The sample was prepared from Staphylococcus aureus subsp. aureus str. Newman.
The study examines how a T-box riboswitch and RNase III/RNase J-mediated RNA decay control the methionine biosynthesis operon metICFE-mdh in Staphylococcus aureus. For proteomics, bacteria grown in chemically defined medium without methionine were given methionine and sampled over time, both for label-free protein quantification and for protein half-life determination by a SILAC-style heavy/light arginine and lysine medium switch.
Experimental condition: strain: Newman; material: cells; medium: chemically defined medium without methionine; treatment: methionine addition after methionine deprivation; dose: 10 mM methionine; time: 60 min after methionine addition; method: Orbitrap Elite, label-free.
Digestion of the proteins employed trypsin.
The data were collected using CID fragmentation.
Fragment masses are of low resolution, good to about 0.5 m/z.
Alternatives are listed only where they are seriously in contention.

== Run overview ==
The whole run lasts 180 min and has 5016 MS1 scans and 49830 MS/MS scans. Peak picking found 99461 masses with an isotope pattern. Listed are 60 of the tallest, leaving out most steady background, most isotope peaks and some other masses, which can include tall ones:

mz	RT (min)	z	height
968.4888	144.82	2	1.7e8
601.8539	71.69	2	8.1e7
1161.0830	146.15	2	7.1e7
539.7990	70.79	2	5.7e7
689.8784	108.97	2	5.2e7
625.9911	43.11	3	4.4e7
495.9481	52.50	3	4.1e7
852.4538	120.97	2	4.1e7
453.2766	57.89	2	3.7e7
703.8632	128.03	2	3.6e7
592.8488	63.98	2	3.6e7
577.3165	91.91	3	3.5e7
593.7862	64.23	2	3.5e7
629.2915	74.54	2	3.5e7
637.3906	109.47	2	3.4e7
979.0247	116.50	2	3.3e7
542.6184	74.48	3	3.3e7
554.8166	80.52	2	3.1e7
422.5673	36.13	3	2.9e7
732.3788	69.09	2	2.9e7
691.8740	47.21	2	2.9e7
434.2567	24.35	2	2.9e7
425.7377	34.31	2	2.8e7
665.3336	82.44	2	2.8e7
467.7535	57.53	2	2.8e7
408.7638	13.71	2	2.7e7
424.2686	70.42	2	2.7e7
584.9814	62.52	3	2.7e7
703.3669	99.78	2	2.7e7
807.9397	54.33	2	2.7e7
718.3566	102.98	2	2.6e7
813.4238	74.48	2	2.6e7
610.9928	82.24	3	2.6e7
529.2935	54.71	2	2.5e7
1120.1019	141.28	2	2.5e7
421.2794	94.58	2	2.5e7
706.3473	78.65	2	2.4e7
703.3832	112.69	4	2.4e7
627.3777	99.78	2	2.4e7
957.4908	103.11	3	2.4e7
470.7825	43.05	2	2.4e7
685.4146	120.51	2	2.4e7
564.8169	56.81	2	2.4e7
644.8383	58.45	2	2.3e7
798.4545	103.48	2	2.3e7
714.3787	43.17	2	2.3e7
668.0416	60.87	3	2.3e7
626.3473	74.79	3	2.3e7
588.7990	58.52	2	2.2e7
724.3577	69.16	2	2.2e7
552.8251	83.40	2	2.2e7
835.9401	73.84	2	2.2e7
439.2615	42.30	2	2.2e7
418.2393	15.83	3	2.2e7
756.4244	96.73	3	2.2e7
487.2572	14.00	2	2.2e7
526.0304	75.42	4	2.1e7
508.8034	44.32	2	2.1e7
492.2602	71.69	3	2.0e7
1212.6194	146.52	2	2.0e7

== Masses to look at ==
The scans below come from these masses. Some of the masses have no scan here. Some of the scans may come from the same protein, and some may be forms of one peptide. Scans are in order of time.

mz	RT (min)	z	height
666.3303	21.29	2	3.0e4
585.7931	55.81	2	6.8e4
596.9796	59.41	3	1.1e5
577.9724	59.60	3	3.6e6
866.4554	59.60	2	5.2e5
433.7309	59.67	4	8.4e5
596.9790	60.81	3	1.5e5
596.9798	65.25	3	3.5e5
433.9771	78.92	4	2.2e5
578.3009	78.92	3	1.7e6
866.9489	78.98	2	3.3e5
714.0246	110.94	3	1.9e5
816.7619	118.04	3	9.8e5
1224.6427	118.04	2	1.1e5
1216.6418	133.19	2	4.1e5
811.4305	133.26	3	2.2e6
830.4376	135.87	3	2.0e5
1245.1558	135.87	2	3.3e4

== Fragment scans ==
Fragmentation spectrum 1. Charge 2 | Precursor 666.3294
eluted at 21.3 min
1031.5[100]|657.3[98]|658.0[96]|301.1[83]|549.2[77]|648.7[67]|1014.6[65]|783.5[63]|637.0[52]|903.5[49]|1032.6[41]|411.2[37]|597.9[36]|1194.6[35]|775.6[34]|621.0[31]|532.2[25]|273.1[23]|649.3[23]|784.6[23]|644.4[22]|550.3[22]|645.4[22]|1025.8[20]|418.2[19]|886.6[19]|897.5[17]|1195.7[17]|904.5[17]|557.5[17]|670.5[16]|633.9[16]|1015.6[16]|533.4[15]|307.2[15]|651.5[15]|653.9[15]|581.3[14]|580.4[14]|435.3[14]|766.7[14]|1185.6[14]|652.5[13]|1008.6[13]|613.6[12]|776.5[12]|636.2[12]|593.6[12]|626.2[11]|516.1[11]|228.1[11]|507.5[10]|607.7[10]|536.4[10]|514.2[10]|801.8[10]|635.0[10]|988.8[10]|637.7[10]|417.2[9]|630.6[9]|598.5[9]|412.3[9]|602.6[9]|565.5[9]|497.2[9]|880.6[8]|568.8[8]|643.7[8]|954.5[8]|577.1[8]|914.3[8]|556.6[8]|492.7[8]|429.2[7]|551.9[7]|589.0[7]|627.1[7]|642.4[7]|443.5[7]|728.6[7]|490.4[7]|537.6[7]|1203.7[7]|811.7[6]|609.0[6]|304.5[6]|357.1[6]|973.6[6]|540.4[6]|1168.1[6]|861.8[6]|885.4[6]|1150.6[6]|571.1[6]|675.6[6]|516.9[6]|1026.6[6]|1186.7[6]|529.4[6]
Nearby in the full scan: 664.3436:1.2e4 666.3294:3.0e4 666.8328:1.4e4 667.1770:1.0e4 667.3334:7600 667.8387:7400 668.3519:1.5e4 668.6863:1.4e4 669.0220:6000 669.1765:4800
Peptide: HYQQLINQC[Carbamidomethyl]K (confident, 99%)
From: Uncharacterized protein (NWMN_1314, A0A0H3K826)
Peak identities:
a2	273.1
b2	301.1
y2	307.2
b3-H2O	411.2
y3-H2O	417.2
y3-NH3	418.2
b3	429.2
y3	435.3
a4	529.4
b4-NH3	540.4
y4	549.2
y4 M+1	550.3
b4	557.5
y9++	597.9
a5	642.4
parent-H2O++	657.3
b5	670.5
y6	775.6
y6 M+1	776.5
b6	783.5
b6 M+1	784.6
y7-H2O	885.4
b7	897.5
y7	903.5
y7 M+1	904.5
b8-NH3	1008.6
y8	1031.5
y8 M+1	1032.6
b9	1185.6
b9 M+1	1186.7
y9	1194.6
y9 M+1	1195.7

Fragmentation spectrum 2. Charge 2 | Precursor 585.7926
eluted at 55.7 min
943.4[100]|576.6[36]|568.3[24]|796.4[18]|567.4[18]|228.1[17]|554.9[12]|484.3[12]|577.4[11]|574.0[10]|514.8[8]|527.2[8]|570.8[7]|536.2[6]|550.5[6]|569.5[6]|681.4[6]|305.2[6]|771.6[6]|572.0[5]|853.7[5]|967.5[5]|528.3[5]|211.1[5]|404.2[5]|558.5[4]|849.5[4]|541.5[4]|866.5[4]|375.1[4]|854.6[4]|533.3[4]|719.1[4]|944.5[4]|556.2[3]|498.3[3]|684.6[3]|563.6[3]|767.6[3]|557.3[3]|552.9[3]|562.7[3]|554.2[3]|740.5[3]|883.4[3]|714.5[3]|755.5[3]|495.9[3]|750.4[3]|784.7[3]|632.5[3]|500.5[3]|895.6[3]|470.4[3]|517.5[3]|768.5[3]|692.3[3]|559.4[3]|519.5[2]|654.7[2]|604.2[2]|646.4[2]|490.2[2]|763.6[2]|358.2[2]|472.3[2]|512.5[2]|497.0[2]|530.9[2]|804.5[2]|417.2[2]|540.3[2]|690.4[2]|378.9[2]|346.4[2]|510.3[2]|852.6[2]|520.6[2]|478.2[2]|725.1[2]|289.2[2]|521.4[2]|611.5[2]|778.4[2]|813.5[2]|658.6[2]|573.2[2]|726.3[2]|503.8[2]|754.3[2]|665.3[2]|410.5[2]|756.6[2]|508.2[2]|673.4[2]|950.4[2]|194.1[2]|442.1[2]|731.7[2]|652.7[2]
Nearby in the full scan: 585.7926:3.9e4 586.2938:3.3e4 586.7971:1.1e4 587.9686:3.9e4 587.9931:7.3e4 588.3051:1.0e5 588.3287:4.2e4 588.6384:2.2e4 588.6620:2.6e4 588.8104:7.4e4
Peptide: VQFDNYVTGK (confident, 99%)
From: Uncharacterized protein (NWMN_1314, A0A0H3K826)
Peak identities:
b2-NH3	211.1
b2	228.1
y3	305.2
b3-NH3	358.2
b3	375.1
y4	404.2
b4	490.2
y5	567.4
parent-H2O++	576.6
b5	604.2
y6	681.4
y7	796.4
b7	866.5
y8	943.4
y8 M+1	944.5
b8	967.5

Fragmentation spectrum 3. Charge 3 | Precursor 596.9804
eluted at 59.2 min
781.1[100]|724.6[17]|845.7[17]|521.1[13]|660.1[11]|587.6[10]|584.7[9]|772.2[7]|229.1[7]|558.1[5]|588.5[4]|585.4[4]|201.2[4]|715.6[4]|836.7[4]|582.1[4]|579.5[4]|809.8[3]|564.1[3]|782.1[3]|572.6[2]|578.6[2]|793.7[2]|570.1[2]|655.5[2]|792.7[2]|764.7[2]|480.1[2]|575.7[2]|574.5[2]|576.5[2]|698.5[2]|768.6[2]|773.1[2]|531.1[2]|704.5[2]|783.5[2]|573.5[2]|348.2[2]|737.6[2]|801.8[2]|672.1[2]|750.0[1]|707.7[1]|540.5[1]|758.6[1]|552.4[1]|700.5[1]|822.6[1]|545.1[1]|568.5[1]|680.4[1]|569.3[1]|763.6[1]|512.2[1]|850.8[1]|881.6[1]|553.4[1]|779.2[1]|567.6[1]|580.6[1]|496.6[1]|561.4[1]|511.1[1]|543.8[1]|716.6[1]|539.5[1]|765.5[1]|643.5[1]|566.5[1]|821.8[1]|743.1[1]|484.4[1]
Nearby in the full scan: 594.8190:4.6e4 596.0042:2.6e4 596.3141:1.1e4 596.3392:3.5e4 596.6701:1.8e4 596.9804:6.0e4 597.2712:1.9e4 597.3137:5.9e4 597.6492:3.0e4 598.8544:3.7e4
Peptide: VELENGHEILAH[Carbamidomethyl]VSGK (leaning, 65%) or something unlisted (doubtful, 35%)
From: Translation initiation factor IF-1 (infA, A6QJ70), if the peptide is right
Peak identities:
a2	201.2
b2	229.1
y14+++	521.1
y5	584.7
b5	585.4
y6	655.5
y12++	660.1
y13++	724.6
y14++	781.1
b14++	793.7
y15-H2O++	836.7
y15++	845.7

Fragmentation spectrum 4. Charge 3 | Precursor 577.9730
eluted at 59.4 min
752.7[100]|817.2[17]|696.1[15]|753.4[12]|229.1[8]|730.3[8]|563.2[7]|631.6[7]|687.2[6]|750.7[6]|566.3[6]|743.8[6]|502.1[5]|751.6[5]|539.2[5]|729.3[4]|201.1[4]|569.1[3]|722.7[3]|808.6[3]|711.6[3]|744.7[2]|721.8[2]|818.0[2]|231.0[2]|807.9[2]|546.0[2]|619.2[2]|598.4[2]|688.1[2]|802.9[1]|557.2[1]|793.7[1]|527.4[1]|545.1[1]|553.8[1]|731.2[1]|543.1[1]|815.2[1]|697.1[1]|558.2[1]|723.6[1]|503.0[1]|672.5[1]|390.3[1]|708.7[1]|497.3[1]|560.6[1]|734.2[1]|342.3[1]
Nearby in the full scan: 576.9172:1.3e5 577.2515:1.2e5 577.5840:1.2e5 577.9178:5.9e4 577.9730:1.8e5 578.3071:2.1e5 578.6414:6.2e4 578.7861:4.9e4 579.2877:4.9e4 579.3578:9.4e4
Peptide: VELENGHEILAHVSGK (confident, 99%)
From: Translation initiation factor IF-1 (infA, A6QJ70)
Peak identities:
a2	201.1
b2	229.1
y12++	631.6
y13++	696.1
y7	711.6
y14++	752.7
y15++	817.2

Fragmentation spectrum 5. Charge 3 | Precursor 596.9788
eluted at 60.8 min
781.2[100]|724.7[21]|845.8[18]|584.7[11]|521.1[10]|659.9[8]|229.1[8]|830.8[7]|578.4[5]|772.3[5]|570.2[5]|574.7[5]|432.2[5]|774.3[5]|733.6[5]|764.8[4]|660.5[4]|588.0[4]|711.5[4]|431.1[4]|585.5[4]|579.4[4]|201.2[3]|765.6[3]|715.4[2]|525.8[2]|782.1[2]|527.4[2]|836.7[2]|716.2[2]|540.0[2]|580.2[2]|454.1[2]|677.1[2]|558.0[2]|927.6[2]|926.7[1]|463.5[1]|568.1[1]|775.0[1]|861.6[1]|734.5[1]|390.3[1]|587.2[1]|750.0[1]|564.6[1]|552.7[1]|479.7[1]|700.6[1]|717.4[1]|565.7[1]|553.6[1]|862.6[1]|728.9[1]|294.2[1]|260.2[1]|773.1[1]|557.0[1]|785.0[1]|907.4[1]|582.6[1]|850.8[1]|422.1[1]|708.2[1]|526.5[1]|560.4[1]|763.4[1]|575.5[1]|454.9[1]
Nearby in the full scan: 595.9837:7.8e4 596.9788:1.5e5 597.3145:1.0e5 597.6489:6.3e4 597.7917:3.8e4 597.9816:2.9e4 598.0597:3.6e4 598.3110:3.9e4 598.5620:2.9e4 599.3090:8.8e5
Relative to scan 4, the neutral mass is about 57.02 Da heavier. Recurring here: scan 4's b2 and y7. Moved by the same mass, divided by the ion's charge: that scan's y12++ to 659.9, y13++ to 724.7, y14++ to 781.2, y15++ to 845.8.
Peptide: VELENGH[Carbamidomethyl]EILAHVSGK (tentative, 60%) or VELENGHE[Carbamidomethyl]ILAHVSGK (doubtful, 10%) or something unlisted (doubtful, 30%)
From: Translation initiation factor IF-1 (infA, A6QJ70), if the peptide is right
Peak identities (top candidate):
a2	201.2
b2	229.1
y14+++	521.1
y5	527.4
y10++	574.7
y12++	659.9
y7	711.5
y13++	724.7
y14++	781.2
y15++	845.8

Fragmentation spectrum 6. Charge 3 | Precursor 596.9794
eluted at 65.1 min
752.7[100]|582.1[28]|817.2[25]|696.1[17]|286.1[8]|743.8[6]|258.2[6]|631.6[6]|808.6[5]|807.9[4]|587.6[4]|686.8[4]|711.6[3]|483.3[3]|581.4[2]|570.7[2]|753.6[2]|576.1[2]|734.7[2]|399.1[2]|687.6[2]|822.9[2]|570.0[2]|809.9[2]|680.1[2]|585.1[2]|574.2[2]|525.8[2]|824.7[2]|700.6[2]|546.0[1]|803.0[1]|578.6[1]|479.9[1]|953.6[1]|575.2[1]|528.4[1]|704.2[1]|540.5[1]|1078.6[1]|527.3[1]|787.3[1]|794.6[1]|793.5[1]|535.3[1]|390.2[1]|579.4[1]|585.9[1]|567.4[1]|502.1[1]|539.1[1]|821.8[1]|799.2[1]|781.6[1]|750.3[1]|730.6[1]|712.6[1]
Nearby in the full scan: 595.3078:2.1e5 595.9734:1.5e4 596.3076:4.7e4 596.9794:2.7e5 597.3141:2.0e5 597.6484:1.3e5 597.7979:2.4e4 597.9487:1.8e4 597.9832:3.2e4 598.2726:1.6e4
Against scan 4, the neutral mass is about 57.02 Da heavier. Shared peaks include that scan's y7, y13++, y14++ and y15++. Shifted by that mass: that scan's b2 to 286.1.
Peptide: [Carbamidomethyl]-VELENGHEILAHVSGK (leaning, 80%) or something unlisted (doubtful, 20%)
From: Translation initiation factor IF-1 (infA, A6QJ70), if the peptide is right
Peak identities:
a2	258.2
b2	286.1
b3	399.1
b8++	483.3
y6-NH3	581.4
y13-H2O++	686.8
y13++	696.1
y7	711.6
y7 M+1	712.6
y14++	752.7
y15-H2O++	807.9
y15++	817.2

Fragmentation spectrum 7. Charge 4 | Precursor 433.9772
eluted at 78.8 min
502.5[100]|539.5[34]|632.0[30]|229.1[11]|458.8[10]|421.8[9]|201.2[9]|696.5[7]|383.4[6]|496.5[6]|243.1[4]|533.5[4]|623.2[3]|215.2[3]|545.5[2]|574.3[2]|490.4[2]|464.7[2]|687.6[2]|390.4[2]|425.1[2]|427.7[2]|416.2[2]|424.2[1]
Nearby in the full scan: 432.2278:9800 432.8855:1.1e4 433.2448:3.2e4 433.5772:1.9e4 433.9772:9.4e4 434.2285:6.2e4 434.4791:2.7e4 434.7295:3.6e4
Against scan 4, the neutral mass is about 0.98 Da heavier. Recurring here: scan 4's b2, y12++ and y13++.
Peptide: VELEN[Deamidated]GHEILAHVSGK (fairly confident, 85%) or something unlisted (doubtful, 15%)
From: Translation initiation factor IF-1 (infA, A6QJ70)
Peak identities:
a2	201.2
b2	229.1
y11+++	383.4
y12+++	421.8
y13-H2O+++	458.8
y14+++	502.5
y15-H2O+++	539.5
y11++	574.3
y12++	632.0
y13++	696.5

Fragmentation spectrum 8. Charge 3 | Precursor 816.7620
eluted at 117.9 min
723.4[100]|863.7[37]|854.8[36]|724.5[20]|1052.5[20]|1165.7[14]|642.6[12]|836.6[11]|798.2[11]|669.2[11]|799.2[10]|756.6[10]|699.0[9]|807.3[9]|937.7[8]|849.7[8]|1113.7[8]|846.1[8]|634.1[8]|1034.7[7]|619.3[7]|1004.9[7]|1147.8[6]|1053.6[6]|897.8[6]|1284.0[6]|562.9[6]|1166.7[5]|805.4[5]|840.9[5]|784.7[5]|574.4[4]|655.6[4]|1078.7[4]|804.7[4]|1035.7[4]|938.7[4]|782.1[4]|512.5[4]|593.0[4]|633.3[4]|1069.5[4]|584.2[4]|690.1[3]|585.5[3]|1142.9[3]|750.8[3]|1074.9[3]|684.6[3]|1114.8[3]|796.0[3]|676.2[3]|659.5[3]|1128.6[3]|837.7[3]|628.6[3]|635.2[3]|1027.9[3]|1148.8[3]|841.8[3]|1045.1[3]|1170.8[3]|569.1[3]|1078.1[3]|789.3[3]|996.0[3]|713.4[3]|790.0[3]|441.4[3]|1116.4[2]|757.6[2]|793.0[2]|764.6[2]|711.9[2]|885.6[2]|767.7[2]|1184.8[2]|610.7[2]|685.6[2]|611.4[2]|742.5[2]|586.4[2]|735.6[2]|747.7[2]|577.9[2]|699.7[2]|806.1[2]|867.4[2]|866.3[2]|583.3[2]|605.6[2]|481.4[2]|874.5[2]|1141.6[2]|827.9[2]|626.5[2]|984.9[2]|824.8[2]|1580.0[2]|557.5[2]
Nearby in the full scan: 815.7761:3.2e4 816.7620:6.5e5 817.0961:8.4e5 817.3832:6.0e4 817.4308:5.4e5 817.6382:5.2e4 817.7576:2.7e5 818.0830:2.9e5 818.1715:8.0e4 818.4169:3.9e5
Peptide: AKQDVIELEGTVLDTLPNAM[Oxidation]FK (confident, 99%)
From: Translation initiation factor IF-1 (infA, A6QJ70)
Peak identities:
y3	441.4
y4	512.5
b11++	593.0
b12++	642.6
b6	655.6
b13++	699.0
y6	723.4
y6 M+1	724.5
b14++ or a7	756.6
b7	784.7
b15-H2O++	798.2
b15++	807.3
y7	836.6
y7 M+1	837.7
b16-H2O++	854.8
b16++	863.7
y8	937.7
y8 M+1	938.7
y9	1052.5
y9 M+1	1053.6
y10	1165.7
b11	1184.8
b12	1284.0

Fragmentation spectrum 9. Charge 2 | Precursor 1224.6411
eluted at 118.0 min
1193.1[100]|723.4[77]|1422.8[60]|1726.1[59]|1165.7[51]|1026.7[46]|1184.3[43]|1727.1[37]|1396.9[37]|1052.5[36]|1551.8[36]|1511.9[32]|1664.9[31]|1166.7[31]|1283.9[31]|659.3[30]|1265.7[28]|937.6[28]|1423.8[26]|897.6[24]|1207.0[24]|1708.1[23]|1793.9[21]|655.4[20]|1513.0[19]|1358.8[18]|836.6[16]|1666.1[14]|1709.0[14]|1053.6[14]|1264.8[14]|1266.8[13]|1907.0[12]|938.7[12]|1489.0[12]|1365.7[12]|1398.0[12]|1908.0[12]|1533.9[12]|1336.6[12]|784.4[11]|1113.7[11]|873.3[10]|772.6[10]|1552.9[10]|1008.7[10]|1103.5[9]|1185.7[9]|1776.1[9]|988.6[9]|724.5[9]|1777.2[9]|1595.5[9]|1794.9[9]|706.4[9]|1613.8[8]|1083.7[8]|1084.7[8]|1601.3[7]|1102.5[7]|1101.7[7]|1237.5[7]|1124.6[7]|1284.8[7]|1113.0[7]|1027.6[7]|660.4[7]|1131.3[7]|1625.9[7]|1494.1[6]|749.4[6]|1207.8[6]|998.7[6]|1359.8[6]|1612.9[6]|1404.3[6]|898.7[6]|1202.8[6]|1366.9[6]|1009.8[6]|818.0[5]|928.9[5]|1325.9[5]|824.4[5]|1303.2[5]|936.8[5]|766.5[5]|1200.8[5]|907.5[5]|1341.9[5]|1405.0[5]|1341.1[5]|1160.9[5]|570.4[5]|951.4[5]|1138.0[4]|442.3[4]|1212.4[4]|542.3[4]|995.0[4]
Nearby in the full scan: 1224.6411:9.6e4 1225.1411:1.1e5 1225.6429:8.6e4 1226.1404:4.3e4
The same neutral mass as scan 8, in a different charge state and at about the same time. The peaks in common include scan 8's b6, b7, b12, y6, y7, y8, y9 and y10.
Peptide: AKQDVIELEGTVLDTLPNAM[Oxidation]FK (confident, 99%)
From: Translation initiation factor IF-1 (infA, A6QJ70)
Peak identities:
b5	542.3
b6	655.4
y6-NH3	706.4
y6	723.4
y6 M+1	724.5
b7-H2O	766.5
b7	784.4
y7	836.6
b8	897.6
b8 M+1	898.7
y8	937.6
y8 M+1	938.7
a9	998.7
b9-H2O	1008.7
b9	1026.7
b9 M+1	1027.6
y9	1052.5
y9 M+1	1053.6
b10	1083.7
y10	1165.7
y10 M+1	1166.7
y11	1264.8
b12-H2O	1265.7
b12	1283.9
b12 M+1	1284.8
y12	1365.7
b13	1396.9
b13 M+1	1398.0
y13	1422.8
y13 M+1	1423.8
b14	1511.9
b14 M+1	1513.0
y14-H2O	1533.9
y14	1551.8
y14 M+1	1552.9
b15	1612.9
y15	1664.9
b16-H2O	1708.1
b16	1726.1
b16 M+1	1727.1
y16	1793.9
y16 M+1	1794.9
y17	1907.0
y17 M+1	1908.0

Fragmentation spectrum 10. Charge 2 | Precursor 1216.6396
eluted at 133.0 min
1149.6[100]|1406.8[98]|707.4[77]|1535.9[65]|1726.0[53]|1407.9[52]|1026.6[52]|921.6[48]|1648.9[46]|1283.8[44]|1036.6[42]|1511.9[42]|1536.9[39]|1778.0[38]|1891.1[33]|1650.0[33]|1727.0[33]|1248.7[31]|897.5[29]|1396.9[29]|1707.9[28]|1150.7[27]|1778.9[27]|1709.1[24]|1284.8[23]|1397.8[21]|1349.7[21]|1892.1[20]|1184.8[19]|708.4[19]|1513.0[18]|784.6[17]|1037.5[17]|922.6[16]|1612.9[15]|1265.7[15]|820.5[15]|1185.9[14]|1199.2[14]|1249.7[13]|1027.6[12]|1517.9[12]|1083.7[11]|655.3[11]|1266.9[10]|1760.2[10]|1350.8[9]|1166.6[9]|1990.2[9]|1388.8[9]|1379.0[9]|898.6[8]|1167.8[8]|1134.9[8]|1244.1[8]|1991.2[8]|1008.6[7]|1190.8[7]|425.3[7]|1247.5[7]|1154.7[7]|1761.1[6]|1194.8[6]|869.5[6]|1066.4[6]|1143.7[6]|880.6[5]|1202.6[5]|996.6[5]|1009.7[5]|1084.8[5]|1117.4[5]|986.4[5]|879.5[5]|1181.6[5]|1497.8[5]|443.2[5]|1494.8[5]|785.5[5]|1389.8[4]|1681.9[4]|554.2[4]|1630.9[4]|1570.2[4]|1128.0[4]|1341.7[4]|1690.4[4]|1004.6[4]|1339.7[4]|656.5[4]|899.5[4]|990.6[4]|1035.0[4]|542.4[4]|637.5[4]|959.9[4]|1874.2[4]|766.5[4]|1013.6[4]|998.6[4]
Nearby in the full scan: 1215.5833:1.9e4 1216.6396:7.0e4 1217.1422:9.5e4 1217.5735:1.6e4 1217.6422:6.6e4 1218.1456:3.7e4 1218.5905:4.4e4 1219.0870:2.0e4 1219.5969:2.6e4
Relative to scan 8, the neutral mass is about 16.00 Da lighter. Recurring here: scan 8's b6, b7, b11 and b12. Moved by the same mass: scan 8's y6 to 707.4, y7 to 820.5, y8 to 921.6, y9 to 1036.6, y10 to 1149.6.
Peptide: AKQDVIELEGTVLDTLPNAMFK (confident, 99%)
From: Translation initiation factor IF-1 (infA, A6QJ70)
Peak identities:
b4	443.2
b5	542.4
b6-H2O	637.5
b6	655.3
y6	707.4
y6 M+1	708.4
b7-H2O	766.5
b7	784.6
b7 M+1	785.5
y7	820.5
a8	869.5
b8-H2O	879.5
b8	897.5
b8 M+1	898.6
y8	921.6
y8 M+1	922.6
a9	998.6
b19++	1004.6
b9-H2O	1008.6
b9	1026.6
b9 M+1	1027.6
y9	1036.6
y9 M+1	1037.5
b10	1083.7
b10 M+1	1084.8
b21++	1143.7
y10	1149.6
y10 M+1	1150.7
b11-H2O	1166.6
b11	1184.8
b11 M+1	1185.9
y11	1248.7
y11 M+1	1249.7
b12-H2O	1265.7
b12-H2O M+1	1266.9
b12	1283.8
b12 M+1	1284.8
y12	1349.7
y12 M+1	1350.8
y13-H2O	1388.8
b13	1396.9
b13 M+1	1397.8
y13	1406.8
y13 M+1	1407.9
b14-NH3	1494.8
b14	1511.9
b14 M+1	1513.0
y14-H2O	1517.9
y14	1535.9
y14 M+1	1536.9
b15	1612.9
y15-H2O	1630.9
y15	1648.9
y15 M+1	1650.0
b16-H2O	1707.9
b16-H2O M+1	1709.1
b16	1726.0
b16 M+1	1727.0
y16	1778.0
y16 M+1	1778.9
y17	1891.1
y17 M+1	1892.1
y18	1990.2

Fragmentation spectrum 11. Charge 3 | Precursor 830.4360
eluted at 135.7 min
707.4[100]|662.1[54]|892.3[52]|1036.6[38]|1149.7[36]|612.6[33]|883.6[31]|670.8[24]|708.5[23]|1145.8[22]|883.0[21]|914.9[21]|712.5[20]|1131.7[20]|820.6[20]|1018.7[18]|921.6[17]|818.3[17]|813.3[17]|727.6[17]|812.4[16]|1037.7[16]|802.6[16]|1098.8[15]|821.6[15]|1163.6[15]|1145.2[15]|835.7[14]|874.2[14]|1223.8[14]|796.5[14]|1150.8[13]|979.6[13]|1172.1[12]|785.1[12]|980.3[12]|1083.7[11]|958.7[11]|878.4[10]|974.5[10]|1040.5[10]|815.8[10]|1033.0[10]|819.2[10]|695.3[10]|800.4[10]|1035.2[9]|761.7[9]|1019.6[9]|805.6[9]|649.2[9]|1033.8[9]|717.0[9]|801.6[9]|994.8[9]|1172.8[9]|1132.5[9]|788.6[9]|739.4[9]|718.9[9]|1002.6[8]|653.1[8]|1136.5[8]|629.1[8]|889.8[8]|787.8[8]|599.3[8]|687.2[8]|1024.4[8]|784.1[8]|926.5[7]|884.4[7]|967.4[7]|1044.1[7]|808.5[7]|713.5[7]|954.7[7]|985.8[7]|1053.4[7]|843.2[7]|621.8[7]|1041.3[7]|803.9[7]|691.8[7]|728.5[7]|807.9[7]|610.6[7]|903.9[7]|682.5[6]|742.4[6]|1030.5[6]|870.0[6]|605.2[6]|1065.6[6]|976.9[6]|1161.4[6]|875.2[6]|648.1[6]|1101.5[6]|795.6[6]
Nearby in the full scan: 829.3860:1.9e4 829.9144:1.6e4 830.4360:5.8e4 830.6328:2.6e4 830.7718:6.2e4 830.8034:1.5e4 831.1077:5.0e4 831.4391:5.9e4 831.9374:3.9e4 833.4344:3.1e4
Peptide: [Carbamidomethyl]-AKQDVIELEGTVLDTLPNAMFK (doubtful, 35%) or AK[Carbamidomethyl]QDVIELEGTVLDTLPNAMFK (doubtful, 25%) or AKQD[Carbamidomethyl]VIELEGTVLDTLPNAMFK (doubtful, 15%) or something unlisted (doubtful, 25%)
From: Translation initiation factor IF-1 (infA, A6QJ70), if the peptide is right
Peak identities (top candidate):
b11-H2O++	612.6
b12-H2O++	662.1
b12++	670.8
y6	707.4
y6 M+1	708.5
b6	712.5
b6 M+1	713.5
b13++	727.6
b14++	785.1
y7	820.6
b15++	835.7
y16++	889.8
b16++	892.3
y8	921.6
b8	954.7
y9	1036.6
y9 M+1	1037.7
b9-H2O	1065.6
b9	1083.7
b20++	1098.8
y10-H2O	1131.7
y10-H2O M+1	1132.5
y10	1149.7
y10 M+1	1150.8

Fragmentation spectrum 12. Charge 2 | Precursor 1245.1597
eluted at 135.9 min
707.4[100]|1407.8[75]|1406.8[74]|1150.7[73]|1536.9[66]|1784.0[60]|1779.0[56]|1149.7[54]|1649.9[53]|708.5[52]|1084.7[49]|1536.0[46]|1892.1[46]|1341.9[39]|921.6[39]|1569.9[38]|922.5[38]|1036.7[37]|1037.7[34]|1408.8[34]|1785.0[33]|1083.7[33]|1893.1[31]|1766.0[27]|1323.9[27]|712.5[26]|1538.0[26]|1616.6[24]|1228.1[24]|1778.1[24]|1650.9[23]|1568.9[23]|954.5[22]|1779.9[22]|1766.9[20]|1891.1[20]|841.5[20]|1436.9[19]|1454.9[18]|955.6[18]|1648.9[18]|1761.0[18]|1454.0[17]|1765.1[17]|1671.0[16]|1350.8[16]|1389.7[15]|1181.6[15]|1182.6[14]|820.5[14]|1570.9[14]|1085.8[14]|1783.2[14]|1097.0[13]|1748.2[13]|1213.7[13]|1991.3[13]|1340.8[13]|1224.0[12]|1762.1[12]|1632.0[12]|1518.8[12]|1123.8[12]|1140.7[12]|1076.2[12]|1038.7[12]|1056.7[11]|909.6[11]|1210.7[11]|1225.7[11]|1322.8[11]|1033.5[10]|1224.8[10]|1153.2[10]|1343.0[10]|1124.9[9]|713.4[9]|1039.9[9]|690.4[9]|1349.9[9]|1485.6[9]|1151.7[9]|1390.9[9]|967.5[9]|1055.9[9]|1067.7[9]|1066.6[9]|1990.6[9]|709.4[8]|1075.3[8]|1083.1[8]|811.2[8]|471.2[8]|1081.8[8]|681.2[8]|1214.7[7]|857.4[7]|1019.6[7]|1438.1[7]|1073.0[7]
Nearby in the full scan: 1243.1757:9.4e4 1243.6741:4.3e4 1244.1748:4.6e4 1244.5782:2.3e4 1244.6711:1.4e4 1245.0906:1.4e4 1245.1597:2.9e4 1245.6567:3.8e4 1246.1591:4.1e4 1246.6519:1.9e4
Peptide: [Carbamidomethyl]-AKQDVIELEGTVLDTLPNAMFK (doubtful, 15%) or AK[Carbamidomethyl]QDVIELEGTVLDTLPNAMFK (doubtful, 10%) or AKQD[Carbamidomethyl]VIELEGTVLDTLPNAMFK (doubtful, 5%) or something unlisted (leaning, 70%)
From: Translation initiation factor IF-1 (infA, A6QJ70), if the peptide is right
Peak identities (top candidate):
y6-NH3	690.4
y6	707.4
y6 M+1	708.5
b6	712.5
b6 M+1	713.4
y7	820.5
b7	841.5
y8	921.6
b8	954.5
y9-NH3	1019.6
y9	1036.7
b9-NH3	1066.6
b9	1083.7
b10	1140.7
y10	1149.7
a11	1213.7
b12-H2O	1322.8
b12-NH3	1323.9
b12	1340.8
y12	1349.9
y13	1406.8
y13 M+1	1407.8
b13-NH3	1436.9
b13	1454.0
b13 M+1	1454.9
y14-NH3	1518.8
y14	1536.0
b14	1568.9
y15-NH3	1632.0
y15	1648.9
y16-NH3	1761.0
y16-NH3 M+1	1762.1
b16-H2O	1765.1
b16-NH3	1766.0
b16-NH3 M+1	1766.9
y16	1778.1
b16	1783.2
y17	1891.1

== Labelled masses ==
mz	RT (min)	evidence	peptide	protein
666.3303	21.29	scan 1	HYQQLINQC[Carbamidomethyl]K	Uncharacterized protein (A0A0H3K826)
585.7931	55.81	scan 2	VQFDNYVTGK	Uncharacterized protein (A0A0H3K826)
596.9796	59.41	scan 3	VELENGHEILAH[Carbamidomethyl]VSGK (uncertain)	infA, if the peptide is right
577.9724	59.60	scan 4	VELENGHEILAHVSGK	infA
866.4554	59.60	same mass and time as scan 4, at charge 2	VELENGHEILAHVSGK	infA
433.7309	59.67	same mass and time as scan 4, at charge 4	VELENGHEILAHVSGK	infA
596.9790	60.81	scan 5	VELENGH[Carbamidomethyl]EILAHVSGK (uncertain)	infA, if the peptide is right
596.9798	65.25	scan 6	[Carbamidomethyl]-VELENGHEILAHVSGK (uncertain)	infA, if the peptide is right
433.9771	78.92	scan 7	VELEN[Deamidated]GHEILAHVSGK	infA
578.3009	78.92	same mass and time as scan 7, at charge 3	VELEN[Deamidated]GHEILAHVSGK	infA
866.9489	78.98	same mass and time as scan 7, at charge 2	VELEN[Deamidated]GHEILAHVSGK	infA
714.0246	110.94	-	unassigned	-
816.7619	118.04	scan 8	AKQDVIELEGTVLDTLPNAM[Oxidation]FK	infA
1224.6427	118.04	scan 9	AKQDVIELEGTVLDTLPNAM[Oxidation]FK	infA
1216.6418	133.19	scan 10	AKQDVIELEGTVLDTLPNAMFK	infA
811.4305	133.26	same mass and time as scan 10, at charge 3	AKQDVIELEGTVLDTLPNAMFK	infA
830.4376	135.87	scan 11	[Carbamidomethyl]-AKQDVIELEGTVLDTLPNAMFK (only a guess)	infA, if the peptide is right
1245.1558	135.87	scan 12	[Carbamidomethyl]-AKQDVIELEGTVLDTLPNAMFK (only a guess)	infA, if the peptide is right

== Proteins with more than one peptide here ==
- Scans 1 and 2: 2 peptides of Uncharacterized protein (NWMN_1314, A0A0H3K826). These scans cover residues 39-58 of its 102 residues.
- Scans 4, 7, 8, 9 and 10: 2 peptides of Translation initiation factor IF-1 (infA, A6QJ70). These scans cover residues 2-39 of its 72 residues. Scans 3, 5, 6, 11 and 12 may belong here too.